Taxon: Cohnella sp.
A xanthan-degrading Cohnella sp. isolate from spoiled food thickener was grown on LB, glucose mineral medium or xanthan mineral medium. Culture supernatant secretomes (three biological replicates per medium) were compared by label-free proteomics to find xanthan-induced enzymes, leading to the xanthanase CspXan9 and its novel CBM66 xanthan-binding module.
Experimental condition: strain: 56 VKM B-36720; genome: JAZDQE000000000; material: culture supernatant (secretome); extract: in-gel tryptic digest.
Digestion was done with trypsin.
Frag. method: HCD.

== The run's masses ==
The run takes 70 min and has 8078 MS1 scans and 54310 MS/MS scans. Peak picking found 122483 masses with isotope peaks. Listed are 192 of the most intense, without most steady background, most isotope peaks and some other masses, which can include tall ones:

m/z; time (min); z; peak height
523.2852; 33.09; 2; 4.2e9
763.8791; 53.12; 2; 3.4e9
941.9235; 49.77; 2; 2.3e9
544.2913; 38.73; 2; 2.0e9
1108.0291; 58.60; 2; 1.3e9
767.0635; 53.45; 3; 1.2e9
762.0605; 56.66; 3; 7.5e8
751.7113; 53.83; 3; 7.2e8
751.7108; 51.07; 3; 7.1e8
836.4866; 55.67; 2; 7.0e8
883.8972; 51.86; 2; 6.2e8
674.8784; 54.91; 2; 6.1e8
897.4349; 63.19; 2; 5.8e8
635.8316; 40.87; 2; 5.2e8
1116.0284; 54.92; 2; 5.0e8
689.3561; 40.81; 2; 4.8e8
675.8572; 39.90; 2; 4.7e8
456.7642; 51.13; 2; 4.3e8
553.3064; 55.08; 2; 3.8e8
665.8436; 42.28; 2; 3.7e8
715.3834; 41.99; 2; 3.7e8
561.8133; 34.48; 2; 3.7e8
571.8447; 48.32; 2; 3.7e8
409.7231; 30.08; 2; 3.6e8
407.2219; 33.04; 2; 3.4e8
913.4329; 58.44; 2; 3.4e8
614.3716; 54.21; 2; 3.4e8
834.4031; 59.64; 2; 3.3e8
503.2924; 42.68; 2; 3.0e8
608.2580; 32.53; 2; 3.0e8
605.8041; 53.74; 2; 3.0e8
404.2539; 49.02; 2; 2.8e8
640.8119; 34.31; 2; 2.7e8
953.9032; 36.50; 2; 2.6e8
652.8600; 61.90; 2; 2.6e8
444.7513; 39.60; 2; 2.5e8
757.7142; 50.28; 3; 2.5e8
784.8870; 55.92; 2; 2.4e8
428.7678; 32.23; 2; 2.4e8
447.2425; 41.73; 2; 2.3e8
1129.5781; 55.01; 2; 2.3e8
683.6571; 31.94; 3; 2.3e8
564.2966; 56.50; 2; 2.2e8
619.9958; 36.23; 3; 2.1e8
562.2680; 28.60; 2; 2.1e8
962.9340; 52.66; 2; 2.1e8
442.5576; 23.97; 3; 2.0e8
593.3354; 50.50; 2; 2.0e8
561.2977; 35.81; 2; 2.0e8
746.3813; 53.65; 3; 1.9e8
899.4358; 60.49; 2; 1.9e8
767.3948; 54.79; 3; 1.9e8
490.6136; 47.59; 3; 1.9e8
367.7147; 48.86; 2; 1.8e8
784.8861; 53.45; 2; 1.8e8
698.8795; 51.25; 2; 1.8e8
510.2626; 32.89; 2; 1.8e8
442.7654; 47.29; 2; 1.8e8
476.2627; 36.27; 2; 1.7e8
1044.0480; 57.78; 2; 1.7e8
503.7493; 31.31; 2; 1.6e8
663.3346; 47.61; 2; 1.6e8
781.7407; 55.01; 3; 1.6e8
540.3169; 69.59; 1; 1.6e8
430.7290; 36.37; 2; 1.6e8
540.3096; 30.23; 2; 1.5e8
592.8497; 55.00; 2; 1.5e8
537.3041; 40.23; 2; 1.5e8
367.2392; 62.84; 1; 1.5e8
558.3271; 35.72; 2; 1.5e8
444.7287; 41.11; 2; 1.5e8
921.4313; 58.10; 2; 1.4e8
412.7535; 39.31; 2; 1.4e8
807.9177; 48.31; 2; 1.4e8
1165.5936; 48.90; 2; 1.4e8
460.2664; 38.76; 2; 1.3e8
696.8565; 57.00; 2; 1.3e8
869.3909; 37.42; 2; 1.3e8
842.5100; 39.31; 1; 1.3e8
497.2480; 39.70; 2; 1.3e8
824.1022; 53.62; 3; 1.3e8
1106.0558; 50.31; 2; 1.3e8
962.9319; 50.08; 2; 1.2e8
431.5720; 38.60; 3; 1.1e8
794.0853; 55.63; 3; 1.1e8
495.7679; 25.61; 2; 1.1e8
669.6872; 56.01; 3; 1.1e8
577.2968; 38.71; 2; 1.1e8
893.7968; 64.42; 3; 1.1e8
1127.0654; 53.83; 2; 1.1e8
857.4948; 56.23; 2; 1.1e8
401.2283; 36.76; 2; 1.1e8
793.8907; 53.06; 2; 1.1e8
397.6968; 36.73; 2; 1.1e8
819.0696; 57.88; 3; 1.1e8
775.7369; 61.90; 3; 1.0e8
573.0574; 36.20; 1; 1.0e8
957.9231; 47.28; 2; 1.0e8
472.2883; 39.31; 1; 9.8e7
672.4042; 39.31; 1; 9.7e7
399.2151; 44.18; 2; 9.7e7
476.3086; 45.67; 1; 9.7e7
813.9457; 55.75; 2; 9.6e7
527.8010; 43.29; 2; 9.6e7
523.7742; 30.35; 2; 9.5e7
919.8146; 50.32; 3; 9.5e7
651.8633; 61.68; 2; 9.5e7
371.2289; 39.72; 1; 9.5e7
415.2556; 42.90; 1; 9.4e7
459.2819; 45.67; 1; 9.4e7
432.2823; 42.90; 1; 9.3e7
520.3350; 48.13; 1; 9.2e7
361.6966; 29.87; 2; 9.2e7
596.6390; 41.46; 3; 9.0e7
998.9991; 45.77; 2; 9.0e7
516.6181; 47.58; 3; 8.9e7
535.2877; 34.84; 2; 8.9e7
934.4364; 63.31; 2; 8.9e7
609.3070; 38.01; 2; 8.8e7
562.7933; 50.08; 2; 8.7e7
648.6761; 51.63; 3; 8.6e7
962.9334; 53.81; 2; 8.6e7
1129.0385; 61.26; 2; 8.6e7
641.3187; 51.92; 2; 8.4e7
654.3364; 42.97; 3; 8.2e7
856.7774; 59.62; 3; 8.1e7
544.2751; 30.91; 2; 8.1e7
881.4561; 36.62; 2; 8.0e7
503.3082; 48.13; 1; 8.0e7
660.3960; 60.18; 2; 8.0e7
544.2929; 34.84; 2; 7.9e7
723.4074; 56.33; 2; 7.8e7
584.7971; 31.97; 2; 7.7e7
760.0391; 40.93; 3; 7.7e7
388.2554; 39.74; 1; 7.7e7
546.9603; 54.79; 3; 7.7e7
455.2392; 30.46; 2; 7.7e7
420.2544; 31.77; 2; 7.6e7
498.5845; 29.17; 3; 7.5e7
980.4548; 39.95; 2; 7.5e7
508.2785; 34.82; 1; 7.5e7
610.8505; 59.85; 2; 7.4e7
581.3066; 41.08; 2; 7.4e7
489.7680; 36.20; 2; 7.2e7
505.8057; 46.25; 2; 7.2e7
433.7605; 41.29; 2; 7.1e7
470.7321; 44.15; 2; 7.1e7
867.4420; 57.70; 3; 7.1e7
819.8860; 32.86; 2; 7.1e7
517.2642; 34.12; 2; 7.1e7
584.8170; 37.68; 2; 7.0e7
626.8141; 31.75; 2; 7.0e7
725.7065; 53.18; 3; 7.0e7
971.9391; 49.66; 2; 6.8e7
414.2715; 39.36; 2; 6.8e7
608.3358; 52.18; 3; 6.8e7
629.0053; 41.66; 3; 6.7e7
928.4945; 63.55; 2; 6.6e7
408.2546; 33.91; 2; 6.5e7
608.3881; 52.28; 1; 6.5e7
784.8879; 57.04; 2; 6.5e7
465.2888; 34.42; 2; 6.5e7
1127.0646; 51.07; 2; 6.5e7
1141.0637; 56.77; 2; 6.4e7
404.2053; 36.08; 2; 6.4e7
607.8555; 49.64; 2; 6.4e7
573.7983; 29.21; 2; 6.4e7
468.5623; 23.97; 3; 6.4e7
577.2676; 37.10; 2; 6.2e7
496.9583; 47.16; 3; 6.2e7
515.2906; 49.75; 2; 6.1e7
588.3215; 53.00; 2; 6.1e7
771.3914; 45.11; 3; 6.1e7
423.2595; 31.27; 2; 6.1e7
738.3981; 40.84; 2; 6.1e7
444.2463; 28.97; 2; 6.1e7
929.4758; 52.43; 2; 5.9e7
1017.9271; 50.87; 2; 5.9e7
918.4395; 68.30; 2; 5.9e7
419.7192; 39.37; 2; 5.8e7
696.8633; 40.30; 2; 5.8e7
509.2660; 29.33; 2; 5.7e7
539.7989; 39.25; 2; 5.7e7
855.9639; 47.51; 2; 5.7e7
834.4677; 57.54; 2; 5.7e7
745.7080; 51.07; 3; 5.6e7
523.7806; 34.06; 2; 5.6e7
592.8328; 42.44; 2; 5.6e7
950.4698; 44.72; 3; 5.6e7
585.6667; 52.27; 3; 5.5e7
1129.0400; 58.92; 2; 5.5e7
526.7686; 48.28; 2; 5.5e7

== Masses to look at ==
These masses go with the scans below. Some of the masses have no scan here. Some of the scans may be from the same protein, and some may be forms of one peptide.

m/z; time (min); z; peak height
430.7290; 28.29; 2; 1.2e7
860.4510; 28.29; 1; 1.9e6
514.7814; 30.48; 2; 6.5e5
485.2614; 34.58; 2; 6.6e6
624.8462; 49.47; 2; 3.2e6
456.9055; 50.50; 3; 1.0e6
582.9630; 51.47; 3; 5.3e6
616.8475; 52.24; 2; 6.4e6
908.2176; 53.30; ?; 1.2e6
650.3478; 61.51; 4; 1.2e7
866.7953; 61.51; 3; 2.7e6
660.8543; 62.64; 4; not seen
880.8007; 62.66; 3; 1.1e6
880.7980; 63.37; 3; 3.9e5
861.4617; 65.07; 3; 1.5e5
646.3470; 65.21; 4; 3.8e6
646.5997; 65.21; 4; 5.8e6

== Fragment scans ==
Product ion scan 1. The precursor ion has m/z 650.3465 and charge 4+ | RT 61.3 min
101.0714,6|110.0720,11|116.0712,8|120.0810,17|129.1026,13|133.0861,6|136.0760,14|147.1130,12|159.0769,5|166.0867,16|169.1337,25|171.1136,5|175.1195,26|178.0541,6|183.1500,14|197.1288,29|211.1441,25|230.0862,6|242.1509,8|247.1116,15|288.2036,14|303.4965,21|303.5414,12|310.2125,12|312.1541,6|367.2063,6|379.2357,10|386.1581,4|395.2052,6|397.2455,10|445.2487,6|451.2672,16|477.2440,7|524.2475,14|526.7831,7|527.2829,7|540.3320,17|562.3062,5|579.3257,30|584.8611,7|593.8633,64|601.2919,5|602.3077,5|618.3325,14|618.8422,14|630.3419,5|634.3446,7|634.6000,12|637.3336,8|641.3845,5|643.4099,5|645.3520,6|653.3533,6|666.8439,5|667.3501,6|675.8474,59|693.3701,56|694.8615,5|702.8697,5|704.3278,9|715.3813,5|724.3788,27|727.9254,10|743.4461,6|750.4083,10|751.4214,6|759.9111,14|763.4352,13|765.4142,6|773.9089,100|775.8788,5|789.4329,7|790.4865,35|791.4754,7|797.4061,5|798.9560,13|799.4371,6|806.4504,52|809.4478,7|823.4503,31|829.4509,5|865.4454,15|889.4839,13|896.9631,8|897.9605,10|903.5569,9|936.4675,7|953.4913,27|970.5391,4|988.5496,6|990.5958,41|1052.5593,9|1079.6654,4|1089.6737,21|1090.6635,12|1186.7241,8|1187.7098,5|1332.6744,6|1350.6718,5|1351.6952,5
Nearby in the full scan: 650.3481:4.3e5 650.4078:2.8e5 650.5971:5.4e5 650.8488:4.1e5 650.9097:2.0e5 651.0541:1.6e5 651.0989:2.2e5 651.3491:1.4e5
Peak annotations:
175.12 y1
288.20 y2
451.27 y3
579.33 y4
693.37 y5
806.45 y6
953.49 y7
477.24 y7²⁺
1052.56 y8
526.78 y8²⁺
159.08 b2
395.21 b4
524.25 b5
637.33 b6
750.41 b7
865.45 b8
618.33 b11²⁺
675.85 b12²⁺
724.38 b13²⁺
773.91 b14²⁺
823.45 b15²⁺
896.96 b16²⁺
562.31 y4-NH3
789.43 y6-NH3
936.47 y7-NH3
445.25 y7-CH4SO²⁺
1332.67 b12-H2O
666.84 b12-H2O²⁺
715.38 b13-H2O²⁺
634.34 prec-CH4SO⁴⁺
169.13 internal-PV-CO
197.13 internal-PV
247.11 internal-VM(ox)
312.15 internal-DPV
101.07 immonium Q
110.07 immonium H
136.08 immonium Y
527.28 y8²⁺ iso1
634.60 prec-CH4SO⁴⁺ iso1
667.35 b12-H2O²⁺ iso1
Likeliest peptide: ASVHELLDKLEDPVVM(ox)LNQYIR (very high, 99%)

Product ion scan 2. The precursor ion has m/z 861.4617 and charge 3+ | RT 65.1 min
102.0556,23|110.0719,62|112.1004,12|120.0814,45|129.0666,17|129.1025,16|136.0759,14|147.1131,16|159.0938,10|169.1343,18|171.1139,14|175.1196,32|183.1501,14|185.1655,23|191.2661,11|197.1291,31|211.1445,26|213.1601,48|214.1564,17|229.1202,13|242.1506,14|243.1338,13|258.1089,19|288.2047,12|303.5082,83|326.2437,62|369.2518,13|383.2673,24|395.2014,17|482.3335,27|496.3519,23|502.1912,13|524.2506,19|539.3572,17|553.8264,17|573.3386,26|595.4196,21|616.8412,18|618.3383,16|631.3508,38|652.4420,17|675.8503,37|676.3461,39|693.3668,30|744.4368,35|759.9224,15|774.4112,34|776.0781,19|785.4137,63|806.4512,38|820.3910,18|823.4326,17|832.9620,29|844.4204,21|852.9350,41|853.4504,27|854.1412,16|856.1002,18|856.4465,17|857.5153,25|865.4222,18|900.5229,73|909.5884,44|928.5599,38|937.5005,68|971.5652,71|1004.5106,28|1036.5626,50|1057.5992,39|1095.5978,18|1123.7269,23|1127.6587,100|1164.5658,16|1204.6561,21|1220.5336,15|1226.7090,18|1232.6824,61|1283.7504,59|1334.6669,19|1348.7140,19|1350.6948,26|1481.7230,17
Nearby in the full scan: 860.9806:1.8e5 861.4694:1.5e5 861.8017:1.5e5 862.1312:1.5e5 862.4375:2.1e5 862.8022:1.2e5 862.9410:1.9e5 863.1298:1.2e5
Relative to scan 1, this peptide measures about 15.99 Da lighter. Shared peaks include that scan's b5, b11²⁺, b12²⁺, b15²⁺, y1, y2, y5 and y6. Shifted by that mass: scan 1's y7 to 937.50, y8 to 1036.56.
Peak annotations:
175.12 y1
288.20 y2
693.37 y5
806.45 y6
937.50 y7
1036.56 y8
1232.68 y10
616.84 y10²⁺
395.20 b4
524.25 b5
618.34 b11²⁺
1350.69 b12
675.85 b12²⁺
823.43 b15²⁺
676.35 y5-NH3
102.06 immonium E
110.07 immonium H
136.08 immonium Y
Likeliest peptide: ASVHELLDKLEDPVVMLNQYIR (high, 90%)

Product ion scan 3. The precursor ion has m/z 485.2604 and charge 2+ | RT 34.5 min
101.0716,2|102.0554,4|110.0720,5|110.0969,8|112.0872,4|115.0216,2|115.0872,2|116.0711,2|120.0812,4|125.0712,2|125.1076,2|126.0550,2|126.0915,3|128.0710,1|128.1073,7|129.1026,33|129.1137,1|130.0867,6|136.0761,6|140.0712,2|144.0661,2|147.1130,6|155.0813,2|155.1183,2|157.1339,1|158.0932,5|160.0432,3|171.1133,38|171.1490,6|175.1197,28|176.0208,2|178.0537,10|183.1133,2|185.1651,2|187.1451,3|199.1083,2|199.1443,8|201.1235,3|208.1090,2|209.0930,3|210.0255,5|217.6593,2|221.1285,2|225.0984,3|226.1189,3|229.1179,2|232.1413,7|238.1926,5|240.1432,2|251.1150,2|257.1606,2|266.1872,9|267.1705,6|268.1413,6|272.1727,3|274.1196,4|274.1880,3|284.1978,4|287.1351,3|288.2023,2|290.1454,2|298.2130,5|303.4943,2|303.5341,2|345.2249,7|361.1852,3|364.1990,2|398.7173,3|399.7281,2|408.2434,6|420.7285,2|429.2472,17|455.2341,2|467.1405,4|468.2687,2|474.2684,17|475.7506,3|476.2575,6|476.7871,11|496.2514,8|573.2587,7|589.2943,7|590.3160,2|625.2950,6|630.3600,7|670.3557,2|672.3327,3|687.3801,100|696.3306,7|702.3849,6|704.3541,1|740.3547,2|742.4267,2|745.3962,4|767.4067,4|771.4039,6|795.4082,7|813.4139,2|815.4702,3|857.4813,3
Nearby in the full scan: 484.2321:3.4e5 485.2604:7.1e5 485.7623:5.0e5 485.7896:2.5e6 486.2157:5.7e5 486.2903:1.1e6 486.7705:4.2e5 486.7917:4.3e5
Peak annotations:
175.12 y1
274.19 y2
345.22 y3
474.27 y4
589.29 y5
702.38 y6
268.14 b2
496.25 b4
625.30 b5
696.33 b6
795.41 b7
158.09 y1-NH3
257.16 y2-NH3
251.12 b2-NH3
364.20 b3-NH3
240.14 a2
767.41 a7
476.26 prec-H2O²⁺
101.07 immonium Q
102.06 immonium E
112.09 immonium R-NH3
129.11 immonium R
Likeliest peptide: (pyro)-QRLDEAVR (very high, 99%)

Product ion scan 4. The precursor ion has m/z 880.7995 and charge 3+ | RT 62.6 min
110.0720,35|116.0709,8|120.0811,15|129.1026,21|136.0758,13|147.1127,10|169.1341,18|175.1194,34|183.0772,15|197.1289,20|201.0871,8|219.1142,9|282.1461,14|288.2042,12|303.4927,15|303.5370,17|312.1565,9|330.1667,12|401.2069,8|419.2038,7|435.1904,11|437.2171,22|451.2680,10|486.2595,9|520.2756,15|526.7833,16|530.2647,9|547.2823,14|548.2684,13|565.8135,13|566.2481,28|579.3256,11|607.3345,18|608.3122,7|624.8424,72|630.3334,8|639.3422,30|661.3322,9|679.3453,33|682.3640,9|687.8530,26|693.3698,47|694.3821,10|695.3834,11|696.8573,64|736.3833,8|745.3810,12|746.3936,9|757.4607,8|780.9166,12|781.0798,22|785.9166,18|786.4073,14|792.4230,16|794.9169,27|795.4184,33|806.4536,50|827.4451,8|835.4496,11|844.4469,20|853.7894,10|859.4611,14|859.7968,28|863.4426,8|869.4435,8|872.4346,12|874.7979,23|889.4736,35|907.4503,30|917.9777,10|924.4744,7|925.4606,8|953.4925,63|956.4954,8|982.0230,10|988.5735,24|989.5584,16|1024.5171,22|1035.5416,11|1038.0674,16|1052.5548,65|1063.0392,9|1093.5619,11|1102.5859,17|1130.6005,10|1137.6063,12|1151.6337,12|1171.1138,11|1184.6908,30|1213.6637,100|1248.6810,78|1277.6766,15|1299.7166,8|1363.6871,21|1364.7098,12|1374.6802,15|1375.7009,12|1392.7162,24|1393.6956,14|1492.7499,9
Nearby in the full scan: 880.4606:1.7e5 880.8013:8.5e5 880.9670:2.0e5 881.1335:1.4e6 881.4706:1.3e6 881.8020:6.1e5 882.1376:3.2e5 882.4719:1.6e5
Against scan 1, this peptide measures about 42.02 Da heavier. Shared peaks include scan 1's y2, y3, y4, y5, y6, y7, y8 and y8²⁺. Shifted by that mass, divided by the ion's charge: scan 1's b4 to 437.22, b6 to 679.35, b7 to 792.42, b8 to 907.45, b11²⁺ to 639.34.
Peak annotations:
175.12 y1
288.20 y2
451.27 y3
579.33 y4
693.37 y5
806.45 y6
953.49 y7
1052.55 y8
526.78 y8²⁺
1151.63 y9
1248.68 y10
624.84 y10²⁺
682.36 y11²⁺
1492.75 y12
1038.07 y17²⁺
1102.59 y18²⁺
1171.11 y19²⁺
781.08 y19³⁺
201.09 b2
437.22 b4
219.11 b4²⁺
679.35 b6
792.42 b7
907.45 b8
1035.54 b9
1277.68 b11
639.34 b11²⁺
1392.72 b12
696.86 b12²⁺
745.38 b13²⁺
794.92 b14²⁺
844.45 b15²⁺
917.98 b16²⁺
1299.72 y11-CH4SO
183.08 b2-H2O
282.15 b3-H2O
419.20 b4-H2O
661.33 b6-H2O
565.81 b10-H2O²⁺
630.33 b11-H2O²⁺
1374.68 b12-H2O
687.85 b12-H2O²⁺
736.38 b13-H2O²⁺
785.92 b14-H2O²⁺
786.41 b14-NH3²⁺
835.45 b15-H2O²⁺
1364.71 a12
859.46 prec-CH4SO³⁺
874.80 prec-H2O³⁺
169.13 internal-PV-CO
197.13 internal-PV
312.16 internal-DPV
486.26 internal-DKLE
110.07 immonium H
136.08 immonium Y
795.42 b14²⁺ iso1
859.80 prec-CH4SO³⁺ iso1
Likeliest peptide: (ac)-ASVHELLDKLEDPVVM(ox)LNQYIR (moderate, 75%)

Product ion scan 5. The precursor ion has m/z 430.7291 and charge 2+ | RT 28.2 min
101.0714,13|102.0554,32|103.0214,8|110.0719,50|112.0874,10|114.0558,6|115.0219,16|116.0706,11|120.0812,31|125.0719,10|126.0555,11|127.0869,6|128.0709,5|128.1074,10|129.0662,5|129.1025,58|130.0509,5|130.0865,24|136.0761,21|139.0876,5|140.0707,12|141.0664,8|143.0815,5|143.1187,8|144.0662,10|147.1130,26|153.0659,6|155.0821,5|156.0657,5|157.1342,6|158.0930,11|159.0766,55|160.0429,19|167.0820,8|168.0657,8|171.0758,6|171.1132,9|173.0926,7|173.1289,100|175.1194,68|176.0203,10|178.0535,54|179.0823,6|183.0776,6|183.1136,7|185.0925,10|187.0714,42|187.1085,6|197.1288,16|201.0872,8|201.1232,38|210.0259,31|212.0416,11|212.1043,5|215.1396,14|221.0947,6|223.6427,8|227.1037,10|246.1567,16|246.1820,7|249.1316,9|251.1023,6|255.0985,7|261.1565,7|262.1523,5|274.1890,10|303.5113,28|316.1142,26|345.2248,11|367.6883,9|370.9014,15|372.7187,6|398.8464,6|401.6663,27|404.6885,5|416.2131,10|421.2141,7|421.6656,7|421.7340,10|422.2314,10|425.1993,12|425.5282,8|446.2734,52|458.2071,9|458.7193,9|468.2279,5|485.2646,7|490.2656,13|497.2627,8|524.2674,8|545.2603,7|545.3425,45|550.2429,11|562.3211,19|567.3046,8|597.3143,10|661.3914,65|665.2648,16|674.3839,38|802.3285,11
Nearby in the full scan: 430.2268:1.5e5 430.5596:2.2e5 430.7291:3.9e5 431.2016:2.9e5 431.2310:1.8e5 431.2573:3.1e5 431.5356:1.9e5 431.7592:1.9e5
Peak annotations:
175.12 y1
246.16 y2
345.22 y3
446.27 y4
223.64 y4²⁺
545.34 y5
674.38 y6
187.07 b2
316.11 b3
158.09 y1-NH3
159.08 a2
102.06 immonium E
112.09 immonium R-NH3
Likeliest peptide: DAEVTVAR (high, 90%)

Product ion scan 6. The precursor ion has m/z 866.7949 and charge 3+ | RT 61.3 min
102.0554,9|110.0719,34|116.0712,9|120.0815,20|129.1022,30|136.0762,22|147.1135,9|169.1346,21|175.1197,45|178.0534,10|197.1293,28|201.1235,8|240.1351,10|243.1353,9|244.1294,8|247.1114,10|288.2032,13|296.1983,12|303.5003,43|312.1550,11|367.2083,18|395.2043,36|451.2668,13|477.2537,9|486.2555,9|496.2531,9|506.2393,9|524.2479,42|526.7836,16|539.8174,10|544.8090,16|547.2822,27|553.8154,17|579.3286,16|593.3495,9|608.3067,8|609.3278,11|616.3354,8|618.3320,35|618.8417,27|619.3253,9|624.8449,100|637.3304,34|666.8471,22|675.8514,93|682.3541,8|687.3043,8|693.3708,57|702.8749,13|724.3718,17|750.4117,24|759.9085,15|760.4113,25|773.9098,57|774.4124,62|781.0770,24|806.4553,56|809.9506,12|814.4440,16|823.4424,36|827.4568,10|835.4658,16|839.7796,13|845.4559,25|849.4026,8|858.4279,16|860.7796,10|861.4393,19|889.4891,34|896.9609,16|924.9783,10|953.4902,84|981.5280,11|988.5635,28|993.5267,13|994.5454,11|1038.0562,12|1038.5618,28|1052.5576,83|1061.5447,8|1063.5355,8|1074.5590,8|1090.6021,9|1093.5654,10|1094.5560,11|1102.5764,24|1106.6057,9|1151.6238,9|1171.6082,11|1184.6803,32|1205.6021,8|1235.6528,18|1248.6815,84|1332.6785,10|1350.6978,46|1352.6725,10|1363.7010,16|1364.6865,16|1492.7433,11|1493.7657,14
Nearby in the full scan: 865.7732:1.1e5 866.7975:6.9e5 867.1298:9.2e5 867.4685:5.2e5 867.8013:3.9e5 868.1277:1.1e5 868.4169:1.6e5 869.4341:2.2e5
The same neutral mass as scan 1, at another charge and at about the same time. Recurring here: that scan's y3, y4, y5, y6, y7, y7²⁺, y8 and y8²⁺.
Peak annotations:
175.12 y1
288.20 y2
451.27 y3
579.33 y4
693.37 y5
806.46 y6
953.49 y7
477.25 y7²⁺
1052.56 y8
526.78 y8²⁺
1151.62 y9
1248.68 y10
624.84 y10²⁺
1363.70 y11
682.35 y11²⁺
1492.74 y12
924.98 y15²⁺
981.53 y16²⁺
1038.06 y17²⁺
1102.58 y18²⁺
781.08 y19³⁺
395.20 b4
524.25 b5
637.33 b6
750.41 b7
993.53 b9
1106.61 b10
553.82 b10²⁺
1235.65 b11
618.33 b11²⁺
1350.70 b12
675.85 b12²⁺
724.37 b13²⁺
773.91 b14²⁺
823.44 b15²⁺
896.96 b16²⁺
1074.56 b19²⁺
889.49 y7-CH4SO
988.56 y8-CH4SO
1184.68 y10-CH4SO
616.34 y10-NH3²⁺
1093.57 y18-H2O²⁺
240.14 b3-H2O
506.24 b5-H2O
619.33 b6-H2O
544.81 b10-H2O²⁺
609.33 b11-H2O²⁺
1332.68 b12-H2O
666.85 b12-H2O²⁺
814.44 b15-H2O²⁺
367.21 a4
496.25 a5
845.46 prec-CH4SO³⁺
860.78 prec-H2O³⁺
169.13 internal-PV-CO
197.13 internal-PV
243.14 internal-EL
244.13 internal-DK
247.11 internal-VM(ox)
296.20 internal-PVV
312.16 internal-DPV
486.26 internal-DKLE
102.06 immonium E
110.07 immonium H
136.08 immonium Y
774.41 b14²⁺ iso1
1038.56 y17²⁺ iso1
Likeliest peptide: ASVHELLDKLEDPVVM(ox)LNQYIR (very high, 99%)

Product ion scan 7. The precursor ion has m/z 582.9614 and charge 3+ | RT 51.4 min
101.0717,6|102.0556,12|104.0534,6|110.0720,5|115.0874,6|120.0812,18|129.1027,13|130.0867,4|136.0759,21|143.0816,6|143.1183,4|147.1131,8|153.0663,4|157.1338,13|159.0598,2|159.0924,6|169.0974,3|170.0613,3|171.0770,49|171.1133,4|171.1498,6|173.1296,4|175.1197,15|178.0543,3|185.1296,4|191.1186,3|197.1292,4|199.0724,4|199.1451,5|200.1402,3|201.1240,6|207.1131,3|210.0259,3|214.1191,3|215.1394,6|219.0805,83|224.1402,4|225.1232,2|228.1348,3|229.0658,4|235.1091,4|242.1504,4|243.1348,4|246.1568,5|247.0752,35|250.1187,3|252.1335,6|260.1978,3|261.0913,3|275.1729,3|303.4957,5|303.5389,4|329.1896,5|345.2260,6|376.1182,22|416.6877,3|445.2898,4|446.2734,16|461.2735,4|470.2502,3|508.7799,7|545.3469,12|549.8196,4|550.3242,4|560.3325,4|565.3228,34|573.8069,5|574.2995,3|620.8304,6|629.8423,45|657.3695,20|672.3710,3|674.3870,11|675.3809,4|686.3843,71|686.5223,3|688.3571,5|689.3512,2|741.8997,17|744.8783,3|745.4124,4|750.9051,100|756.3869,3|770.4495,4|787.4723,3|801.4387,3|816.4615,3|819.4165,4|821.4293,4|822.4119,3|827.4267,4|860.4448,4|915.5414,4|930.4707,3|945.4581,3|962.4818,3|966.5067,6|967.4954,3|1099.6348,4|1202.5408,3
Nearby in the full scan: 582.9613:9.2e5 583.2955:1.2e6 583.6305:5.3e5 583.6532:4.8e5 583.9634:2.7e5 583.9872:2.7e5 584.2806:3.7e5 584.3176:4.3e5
Peak annotations: none
Likeliest peptide: no confident match

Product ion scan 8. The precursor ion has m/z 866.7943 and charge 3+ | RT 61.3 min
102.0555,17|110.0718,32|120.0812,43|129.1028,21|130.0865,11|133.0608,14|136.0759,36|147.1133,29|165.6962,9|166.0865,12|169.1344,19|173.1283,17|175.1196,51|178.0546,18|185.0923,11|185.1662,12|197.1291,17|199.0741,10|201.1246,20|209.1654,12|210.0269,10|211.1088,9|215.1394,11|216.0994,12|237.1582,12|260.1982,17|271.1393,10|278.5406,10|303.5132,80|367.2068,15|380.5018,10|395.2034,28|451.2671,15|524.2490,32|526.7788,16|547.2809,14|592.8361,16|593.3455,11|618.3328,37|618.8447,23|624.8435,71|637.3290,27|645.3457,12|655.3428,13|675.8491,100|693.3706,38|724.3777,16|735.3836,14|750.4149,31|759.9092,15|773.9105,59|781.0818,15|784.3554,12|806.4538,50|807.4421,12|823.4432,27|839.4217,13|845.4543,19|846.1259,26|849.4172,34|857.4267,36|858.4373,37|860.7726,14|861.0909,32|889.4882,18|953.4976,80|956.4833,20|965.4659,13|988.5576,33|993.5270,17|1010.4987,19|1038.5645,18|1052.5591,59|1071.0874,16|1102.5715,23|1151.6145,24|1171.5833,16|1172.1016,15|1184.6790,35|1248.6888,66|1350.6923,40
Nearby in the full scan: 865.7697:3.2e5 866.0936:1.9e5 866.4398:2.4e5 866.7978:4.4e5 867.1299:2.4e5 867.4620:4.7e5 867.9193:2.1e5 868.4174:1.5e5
The same precursor as scan 6 and at about the same time. Recurring here: scan 6's y7, y8, y8²⁺, y9, y10, y10²⁺, y18²⁺ and y19³⁺.
Peak annotations:
175.12 y1
451.27 y3
693.37 y5
806.45 y6
953.50 y7
1052.56 y8
526.78 y8²⁺
1151.61 y9
1248.69 y10
624.84 y10²⁺
1102.57 y18²⁺
781.08 y19³⁺
395.20 b4
524.25 b5
637.33 b6
750.41 b7
993.53 b9
618.33 b11²⁺
1350.69 b12
675.85 b12²⁺
724.38 b13²⁺
773.91 b14²⁺
823.44 b15²⁺
889.49 y7-CH4SO
988.56 y8-CH4SO
1184.68 y10-CH4SO
367.21 a4
845.45 prec-CH4SO³⁺
169.13 internal-PV-CO
197.13 internal-PV
102.06 immonium E
110.07 immonium H
136.08 immonium Y
Likeliest peptide: ASVHELLDKLEDPVVM(ox)LNQYIR (very high, 99%)

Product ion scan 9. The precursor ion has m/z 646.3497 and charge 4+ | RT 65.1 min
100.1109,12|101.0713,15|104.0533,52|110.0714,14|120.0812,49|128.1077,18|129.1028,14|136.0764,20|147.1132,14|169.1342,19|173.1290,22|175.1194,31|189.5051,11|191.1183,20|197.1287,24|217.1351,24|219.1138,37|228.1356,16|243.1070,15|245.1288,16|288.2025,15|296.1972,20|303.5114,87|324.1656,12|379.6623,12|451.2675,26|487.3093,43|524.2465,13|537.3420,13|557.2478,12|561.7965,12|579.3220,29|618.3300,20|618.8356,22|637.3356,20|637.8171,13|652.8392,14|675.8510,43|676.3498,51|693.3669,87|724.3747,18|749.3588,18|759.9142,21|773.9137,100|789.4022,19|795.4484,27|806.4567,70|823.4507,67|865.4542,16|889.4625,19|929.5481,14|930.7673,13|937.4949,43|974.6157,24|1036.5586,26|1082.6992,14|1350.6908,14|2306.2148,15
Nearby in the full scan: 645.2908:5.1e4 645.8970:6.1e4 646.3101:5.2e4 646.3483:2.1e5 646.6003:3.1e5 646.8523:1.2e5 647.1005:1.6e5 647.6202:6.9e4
Same neutral mass as scan 2, in a different charge state and at about the same time. The peaks in common include that scan's b12²⁺, b15²⁺, y1, y2, y5, y6, y7 and y8.
Peak annotations:
175.12 y1
288.20 y2
451.27 y3
579.32 y4
693.37 y5
806.46 y6
937.49 y7
1036.56 y8
524.25 b5
637.34 b6
865.45 b8
618.33 b11²⁺
1350.69 b12
675.85 b12²⁺
724.37 b13²⁺
773.91 b14²⁺
823.45 b15²⁺
676.35 y5-NH3
169.13 internal-PV-CO
197.13 internal-PV
228.14 internal-LN
243.11 internal-NQ
296.20 internal-PVV
324.17 internal-SVH
101.07 immonium Q
104.05 immonium M
110.07 immonium H
136.08 immonium Y
618.84 b11²⁺ iso1
Likeliest peptide: ASVHELLDKLEDPVVMLNQYIR (very high, 99%)

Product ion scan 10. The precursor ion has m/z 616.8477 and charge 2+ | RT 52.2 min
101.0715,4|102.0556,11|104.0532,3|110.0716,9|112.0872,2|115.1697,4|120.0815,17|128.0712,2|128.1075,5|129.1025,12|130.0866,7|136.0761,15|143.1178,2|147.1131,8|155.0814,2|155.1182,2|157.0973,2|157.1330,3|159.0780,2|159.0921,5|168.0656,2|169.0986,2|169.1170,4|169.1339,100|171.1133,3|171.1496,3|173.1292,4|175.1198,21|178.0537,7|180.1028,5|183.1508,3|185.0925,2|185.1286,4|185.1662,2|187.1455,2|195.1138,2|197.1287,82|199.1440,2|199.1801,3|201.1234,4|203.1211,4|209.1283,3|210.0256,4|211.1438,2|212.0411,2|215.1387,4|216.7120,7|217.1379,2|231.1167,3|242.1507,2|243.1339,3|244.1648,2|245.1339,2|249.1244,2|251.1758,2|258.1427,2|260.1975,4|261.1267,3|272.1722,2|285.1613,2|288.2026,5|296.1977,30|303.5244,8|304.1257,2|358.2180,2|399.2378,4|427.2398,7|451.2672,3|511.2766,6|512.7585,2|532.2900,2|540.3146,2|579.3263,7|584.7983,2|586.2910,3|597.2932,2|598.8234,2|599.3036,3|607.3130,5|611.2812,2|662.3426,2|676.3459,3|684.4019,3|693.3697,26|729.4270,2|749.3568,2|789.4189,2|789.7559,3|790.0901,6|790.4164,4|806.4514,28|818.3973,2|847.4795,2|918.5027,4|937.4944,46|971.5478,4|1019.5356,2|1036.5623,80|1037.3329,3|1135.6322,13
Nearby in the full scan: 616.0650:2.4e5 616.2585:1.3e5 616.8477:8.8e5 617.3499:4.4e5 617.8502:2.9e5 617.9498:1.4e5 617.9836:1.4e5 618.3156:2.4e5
Relative to scan 2, this peptide measures about 1349.68 Da lighter. Shared peaks include scan 2's y1, y2, y5, y6, y7 and y8.
Peak annotations:
175.12 y1
288.20 y2
451.27 y3
579.33 y4
693.37 y5
806.45 y6
937.49 y7
1036.56 y8
1135.63 y9
197.13 b2
296.20 b3
427.24 b4
676.35 y5-NH3
1019.54 y8-NH3
169.13 a2
171.15 internal-VV-CO
199.14 internal-VV
203.12 internal-VM-CO
217.14 internal-ML-CO
231.12 internal-VM
245.13 internal-ML
101.07 immonium Q
104.05 immonium M
112.09 immonium R-NH3
136.08 immonium Y
Likeliest peptide: PVVMLNQYIR (very high, 99%)

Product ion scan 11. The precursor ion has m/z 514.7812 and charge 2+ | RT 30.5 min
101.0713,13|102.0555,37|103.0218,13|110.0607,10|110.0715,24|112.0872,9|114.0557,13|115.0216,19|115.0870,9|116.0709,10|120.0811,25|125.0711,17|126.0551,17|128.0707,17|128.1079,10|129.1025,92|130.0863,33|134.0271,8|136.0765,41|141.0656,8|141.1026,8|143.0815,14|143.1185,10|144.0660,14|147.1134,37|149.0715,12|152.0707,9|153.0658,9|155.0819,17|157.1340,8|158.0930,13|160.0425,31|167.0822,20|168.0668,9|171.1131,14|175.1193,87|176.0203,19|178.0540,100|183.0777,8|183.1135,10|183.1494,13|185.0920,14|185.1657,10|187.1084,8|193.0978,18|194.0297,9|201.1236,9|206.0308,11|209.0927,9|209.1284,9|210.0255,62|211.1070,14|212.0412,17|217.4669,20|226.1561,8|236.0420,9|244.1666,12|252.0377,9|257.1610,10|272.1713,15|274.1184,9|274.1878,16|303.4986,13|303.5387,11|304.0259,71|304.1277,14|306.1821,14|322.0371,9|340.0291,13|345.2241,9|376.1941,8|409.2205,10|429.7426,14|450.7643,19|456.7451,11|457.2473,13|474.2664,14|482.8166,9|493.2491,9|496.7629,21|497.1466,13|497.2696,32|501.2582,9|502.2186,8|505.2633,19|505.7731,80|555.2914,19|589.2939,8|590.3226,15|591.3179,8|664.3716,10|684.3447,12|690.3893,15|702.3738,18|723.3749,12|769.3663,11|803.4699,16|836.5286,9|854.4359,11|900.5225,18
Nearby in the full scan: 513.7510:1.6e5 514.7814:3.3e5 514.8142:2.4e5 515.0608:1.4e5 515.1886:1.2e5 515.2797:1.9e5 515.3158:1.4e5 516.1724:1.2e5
Against scan 3, the neutral mass is about 59.04 Da heavier. Shared peaks include that scan's y1, y2, y3, y4, y5 and y6. Shifted by that mass: scan 3's b4 to 555.29, b7 to 854.44.
Peak annotations:
175.12 y1
274.19 y2
345.22 y3
474.27 y4
589.29 y5
702.37 y6
429.74 y7²⁺
555.29 b4
854.44 b7
158.09 y1-NH3
257.16 y2-NH3
143.08 a1
505.77 prec-H2O²⁺
101.07 immonium Q
102.06 immonium E
112.09 immonium R-NH3
Likeliest peptide: (ac)-QRLDEAVR (high, 85%)

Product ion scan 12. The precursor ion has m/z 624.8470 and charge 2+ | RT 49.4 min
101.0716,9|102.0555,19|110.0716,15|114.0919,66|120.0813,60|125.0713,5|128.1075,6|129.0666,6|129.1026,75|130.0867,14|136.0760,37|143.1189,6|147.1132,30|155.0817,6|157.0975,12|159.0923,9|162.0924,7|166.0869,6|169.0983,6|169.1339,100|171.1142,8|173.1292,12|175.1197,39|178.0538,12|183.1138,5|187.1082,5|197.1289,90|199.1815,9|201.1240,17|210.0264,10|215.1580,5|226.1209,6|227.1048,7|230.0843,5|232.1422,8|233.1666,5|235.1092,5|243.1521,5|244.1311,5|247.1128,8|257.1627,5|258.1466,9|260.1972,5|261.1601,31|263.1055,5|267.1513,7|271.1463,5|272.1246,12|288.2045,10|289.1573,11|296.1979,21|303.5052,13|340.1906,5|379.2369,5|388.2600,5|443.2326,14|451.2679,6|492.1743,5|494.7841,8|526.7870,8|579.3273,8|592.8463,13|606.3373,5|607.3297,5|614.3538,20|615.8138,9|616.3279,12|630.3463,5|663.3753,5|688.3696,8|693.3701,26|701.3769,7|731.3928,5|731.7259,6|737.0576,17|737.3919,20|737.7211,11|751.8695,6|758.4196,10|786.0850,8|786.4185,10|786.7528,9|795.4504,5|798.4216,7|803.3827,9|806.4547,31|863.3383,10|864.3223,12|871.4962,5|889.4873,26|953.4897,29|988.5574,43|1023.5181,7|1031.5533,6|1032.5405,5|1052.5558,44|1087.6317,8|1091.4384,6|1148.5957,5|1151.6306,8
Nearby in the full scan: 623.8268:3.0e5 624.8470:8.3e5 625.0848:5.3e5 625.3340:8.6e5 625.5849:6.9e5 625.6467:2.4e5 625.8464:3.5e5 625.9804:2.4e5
Against scan 10, the neutral mass is about 16.00 Da heavier. Recurring here: that scan's b2, b3, y1, y2, y3, y4, y5 and y6. Moved by the same mass: scan 10's b4 to 443.23, y7 to 953.49, y8 to 1052.56, y9 to 1151.63.
Peak annotations:
175.12 y1
288.20 y2
451.27 y3
579.33 y4
693.37 y5
806.45 y6
953.49 y7
1052.56 y8
526.79 y8²⁺
1151.63 y9
197.13 b2
296.20 b3
443.23 b4
798.42 b7
889.49 y7-CH4SO
988.56 y8-CH4SO
494.78 y8-CH4SO²⁺
1087.63 y9-CH4SO
379.24 b4-CH4SO
169.13 a2
592.85 prec-CH4SO²⁺
616.33 prec-NH3²⁺
101.07 immonium Q
136.08 immonium Y
Likeliest peptide: PVVM(ox)LNQYIR (very high, 99%)

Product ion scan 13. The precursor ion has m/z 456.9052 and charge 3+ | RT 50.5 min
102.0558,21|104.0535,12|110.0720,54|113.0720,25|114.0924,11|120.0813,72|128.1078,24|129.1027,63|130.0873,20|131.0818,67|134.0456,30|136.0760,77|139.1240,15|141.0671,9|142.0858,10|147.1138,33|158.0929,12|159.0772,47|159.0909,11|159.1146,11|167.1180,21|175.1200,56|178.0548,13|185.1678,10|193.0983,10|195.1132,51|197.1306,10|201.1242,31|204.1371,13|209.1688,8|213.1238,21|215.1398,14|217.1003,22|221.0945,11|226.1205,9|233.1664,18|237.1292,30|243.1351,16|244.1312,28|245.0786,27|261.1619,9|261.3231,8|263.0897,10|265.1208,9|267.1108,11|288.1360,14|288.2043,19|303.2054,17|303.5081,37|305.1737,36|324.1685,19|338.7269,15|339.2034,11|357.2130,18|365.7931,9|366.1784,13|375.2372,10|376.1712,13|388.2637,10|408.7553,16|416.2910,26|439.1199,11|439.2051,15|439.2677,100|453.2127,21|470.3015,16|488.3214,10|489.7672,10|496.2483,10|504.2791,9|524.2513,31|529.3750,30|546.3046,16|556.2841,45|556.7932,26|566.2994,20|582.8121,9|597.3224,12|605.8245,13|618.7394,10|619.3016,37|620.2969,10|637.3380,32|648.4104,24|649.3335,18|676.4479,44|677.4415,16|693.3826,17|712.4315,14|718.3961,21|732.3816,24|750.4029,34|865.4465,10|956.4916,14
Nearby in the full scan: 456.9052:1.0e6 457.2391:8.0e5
Relative to scan 9, the neutral mass is about 1213.68 Da lighter. Shared peaks include scan 9's b5, b6 and b8.
Peak annotations:
134.05 y1
263.09 y2
376.17 y3
504.28 y4
619.30 y5
732.38 y6
556.28 y9²⁺
605.82 y10²⁺
649.33 y11²⁺
159.08 b2
524.25 b5
637.34 b6
750.40 b7
865.45 b8
245.08 y2-H2O
956.49 y8-H2O
141.07 b2-H2O
131.08 a2
324.17 internal-SVH
357.21 internal-LDK
366.18 internal-VHE
453.21 internal-SVHE
470.30 internal-LLDK
102.06 immonium E
110.07 immonium H
Likeliest peptide: ASVHELLDKLED (very high, 99%)

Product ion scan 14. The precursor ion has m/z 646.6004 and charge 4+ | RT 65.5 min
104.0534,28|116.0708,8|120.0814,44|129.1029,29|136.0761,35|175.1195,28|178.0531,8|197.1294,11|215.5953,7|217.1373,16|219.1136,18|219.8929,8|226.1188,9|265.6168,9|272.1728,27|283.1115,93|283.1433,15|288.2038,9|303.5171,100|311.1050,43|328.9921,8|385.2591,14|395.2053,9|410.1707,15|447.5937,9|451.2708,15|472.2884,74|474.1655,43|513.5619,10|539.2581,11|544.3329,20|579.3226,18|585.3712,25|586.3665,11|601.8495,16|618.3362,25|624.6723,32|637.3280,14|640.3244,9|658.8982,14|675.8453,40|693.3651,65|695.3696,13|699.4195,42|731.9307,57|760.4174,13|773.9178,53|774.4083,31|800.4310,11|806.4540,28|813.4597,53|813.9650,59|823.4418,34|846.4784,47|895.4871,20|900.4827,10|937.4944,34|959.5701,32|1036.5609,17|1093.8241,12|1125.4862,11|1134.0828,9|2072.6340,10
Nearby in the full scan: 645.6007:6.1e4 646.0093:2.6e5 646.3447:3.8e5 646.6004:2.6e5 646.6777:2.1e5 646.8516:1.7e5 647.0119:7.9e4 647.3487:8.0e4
Peak annotations:
175.12 y1
288.20 y2
451.27 y3
579.32 y4
693.37 y5
806.45 y6
937.49 y7
1036.56 y8
395.21 b4
637.33 b6
618.34 b11²⁺
675.85 b12²⁺
773.92 b14²⁺
823.44 b15²⁺
104.05 immonium M
136.08 immonium Y
Likeliest peptide: ASVHELLDKLEDPVVMLNQYIR with an M+1 precursor (very high, 99%)

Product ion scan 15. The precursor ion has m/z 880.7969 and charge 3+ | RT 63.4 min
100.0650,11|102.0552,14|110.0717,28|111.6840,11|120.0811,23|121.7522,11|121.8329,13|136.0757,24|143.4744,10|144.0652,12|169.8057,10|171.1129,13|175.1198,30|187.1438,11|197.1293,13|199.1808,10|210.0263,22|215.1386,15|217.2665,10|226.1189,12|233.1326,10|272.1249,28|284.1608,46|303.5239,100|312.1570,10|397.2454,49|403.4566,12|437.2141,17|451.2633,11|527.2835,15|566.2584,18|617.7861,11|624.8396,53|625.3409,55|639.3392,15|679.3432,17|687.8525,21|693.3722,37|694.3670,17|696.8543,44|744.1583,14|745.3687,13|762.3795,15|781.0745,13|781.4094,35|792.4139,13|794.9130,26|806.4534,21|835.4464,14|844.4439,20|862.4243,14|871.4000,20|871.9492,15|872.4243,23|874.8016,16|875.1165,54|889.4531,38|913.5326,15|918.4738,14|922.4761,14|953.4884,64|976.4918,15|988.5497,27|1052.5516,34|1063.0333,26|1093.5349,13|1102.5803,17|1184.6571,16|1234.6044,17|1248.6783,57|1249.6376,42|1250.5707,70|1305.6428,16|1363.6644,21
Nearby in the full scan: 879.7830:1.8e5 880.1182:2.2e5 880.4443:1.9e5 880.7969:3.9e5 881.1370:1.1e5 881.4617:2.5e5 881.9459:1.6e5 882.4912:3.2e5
Relative to scan 6, this peptide measures about 42.01 Da heavier. Shared peaks include that scan's y5, y6, y7, y8, y10, y10²⁺, y18²⁺ and y19³⁺. Moved by the same mass, divided by the ion's charge: scan 6's b4 to 437.21, b5 to 566.26, b6 to 679.34, b7 to 792.41, b11²⁺ to 639.34.
Peak annotations:
175.12 y1
451.26 y3
693.37 y5
806.45 y6
953.49 y7
1052.55 y8
1248.68 y10
624.84 y10²⁺
1102.58 y18²⁺
781.07 y19³⁺
437.21 b4
566.26 b5
679.34 b6
792.41 b7
639.34 b11²⁺
696.85 b12²⁺
745.37 b13²⁺
794.91 b14²⁺
844.44 b15²⁺
988.55 y8-CH4SO
889.45 b8-H2O
687.85 b12-H2O²⁺
835.45 b15-H2O²⁺
874.80 prec-H2O³⁺
875.12 prec-NH3³⁺
197.13 internal-PV
312.16 internal-DPV
102.06 immonium E
110.07 immonium H
136.08 immonium Y
625.34 y10²⁺ iso1
781.41 y19³⁺ iso1
Likeliest peptide: (ac)-ASVHELLDKLEDPVVM(ox)LNQYIR (low, 60%)

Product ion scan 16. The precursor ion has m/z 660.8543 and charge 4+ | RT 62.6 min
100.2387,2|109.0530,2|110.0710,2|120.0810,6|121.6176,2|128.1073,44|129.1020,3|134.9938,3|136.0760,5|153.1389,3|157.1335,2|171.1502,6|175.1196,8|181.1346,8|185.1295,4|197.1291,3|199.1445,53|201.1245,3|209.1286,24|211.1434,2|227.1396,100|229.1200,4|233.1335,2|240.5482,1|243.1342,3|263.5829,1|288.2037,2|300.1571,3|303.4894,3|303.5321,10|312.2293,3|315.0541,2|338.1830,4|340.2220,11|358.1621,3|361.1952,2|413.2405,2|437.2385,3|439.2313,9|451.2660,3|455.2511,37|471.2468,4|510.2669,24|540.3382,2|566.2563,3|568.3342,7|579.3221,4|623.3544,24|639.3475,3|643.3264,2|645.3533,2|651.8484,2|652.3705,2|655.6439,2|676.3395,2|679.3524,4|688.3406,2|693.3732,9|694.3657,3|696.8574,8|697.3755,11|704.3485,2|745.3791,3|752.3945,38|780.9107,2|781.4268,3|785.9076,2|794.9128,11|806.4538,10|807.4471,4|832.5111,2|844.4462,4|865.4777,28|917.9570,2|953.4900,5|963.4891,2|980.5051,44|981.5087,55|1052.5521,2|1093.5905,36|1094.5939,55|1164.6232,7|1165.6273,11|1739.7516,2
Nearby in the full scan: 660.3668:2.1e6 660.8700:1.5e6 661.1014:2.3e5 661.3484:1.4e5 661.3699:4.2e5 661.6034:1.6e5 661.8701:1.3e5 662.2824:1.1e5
Compared with scan 6, this peptide measures about 42.03 Da heavier. The peaks in common include that scan's y2, y3, y4, y5, y6, y7, y8 and y16²⁺. Moved by the same mass, divided by the ion's charge: scan 6's b6 to 679.35, b11²⁺ to 639.35, b12²⁺ to 696.86, b13²⁺ to 745.38, b14²⁺ to 794.91.
Peak annotations:
175.12 y1
288.20 y2
451.27 y3
579.32 y4
693.37 y5
806.45 y6
953.49 y7
1052.55 y8
981.51 y16²⁺
300.16 b3
566.26 b5
679.35 b6
639.35 b11²⁺
696.86 b12²⁺
745.38 b13²⁺
794.91 b14²⁺
844.45 b15²⁺
917.96 b16²⁺
676.34 y5-NH3
1093.59 y18-H2O²⁺
688.34 b12-NH3²⁺
785.91 b14-H2O²⁺
358.16 internal-LED
471.25 internal-ELLD
110.07 immonium H
136.08 immonium Y
Likeliest peptide: (ac)-ASVHELLDKLEDPVVM(ox)LNQYIR (moderate, 65%)

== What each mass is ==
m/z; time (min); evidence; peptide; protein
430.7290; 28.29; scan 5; DAEVTVAR; PspA/IM30 family protein (A0ABT6TL28)
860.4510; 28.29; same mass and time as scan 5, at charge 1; DAEVTVAR; PspA/IM30 family protein (A0ABT6TL28)
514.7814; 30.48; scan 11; (ac)-QRLDEAVR; PspA/IM30 family protein (A0ABT6TL28)
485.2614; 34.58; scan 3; (pyro)-QRLDEAVR; PspA/IM30 family protein (A0ABT6TL28)
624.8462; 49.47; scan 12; PVVM(ox)LNQYIR; PspA/IM30 family protein (A0ABT6TL28)
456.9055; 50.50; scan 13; ASVHELLDKLED; PspA/IM30 family protein (A0ABT6TL28)
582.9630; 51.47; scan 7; unassigned; -
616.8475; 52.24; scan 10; PVVMLNQYIR; PspA/IM30 family protein (A0ABT6TL28)
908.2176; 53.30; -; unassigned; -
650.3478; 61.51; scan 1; ASVHELLDKLEDPVVM(ox)LNQYIR; PspA/IM30 family protein (A0ABT6TL28)
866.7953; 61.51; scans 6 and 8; ASVHELLDKLEDPVVM(ox)LNQYIR; PspA/IM30 family protein (A0ABT6TL28)
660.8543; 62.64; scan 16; (ac)-ASVHELLDKLEDPVVM(ox)LNQYIR (uncertain); PspA/IM30 family protein (A0ABT6TL28), if the peptide is right
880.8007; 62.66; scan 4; (ac)-ASVHELLDKLEDPVVM(ox)LNQYIR (uncertain); PspA/IM30 family protein (A0ABT6TL28), if the peptide is right
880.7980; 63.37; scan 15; (ac)-ASVHELLDKLEDPVVM(ox)LNQYIR (uncertain); PspA/IM30 family protein (A0ABT6TL28), if the peptide is right
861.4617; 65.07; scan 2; ASVHELLDKLEDPVVMLNQYIR; PspA/IM30 family protein (A0ABT6TL28)
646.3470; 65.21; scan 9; ASVHELLDKLEDPVVMLNQYIR; PspA/IM30 family protein (A0ABT6TL28)
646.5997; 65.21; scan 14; ASVHELLDKLEDPVVMLNQYIR with an M+1 precursor; PspA/IM30 family protein (A0ABT6TL28)

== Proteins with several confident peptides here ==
- Scans 1, 2, 3, 5, 6, 8, 9, 10, 11, 12, 13 and 14: 5 peptides of PspA/IM30 family protein (KB449_21300, A0ABT6TL28, Cohnella hashimotonis). These scans cover residues 13-34, 42-49 and 59-66 of its 231 residues. Scans 4, 15 and 16 may belong here too.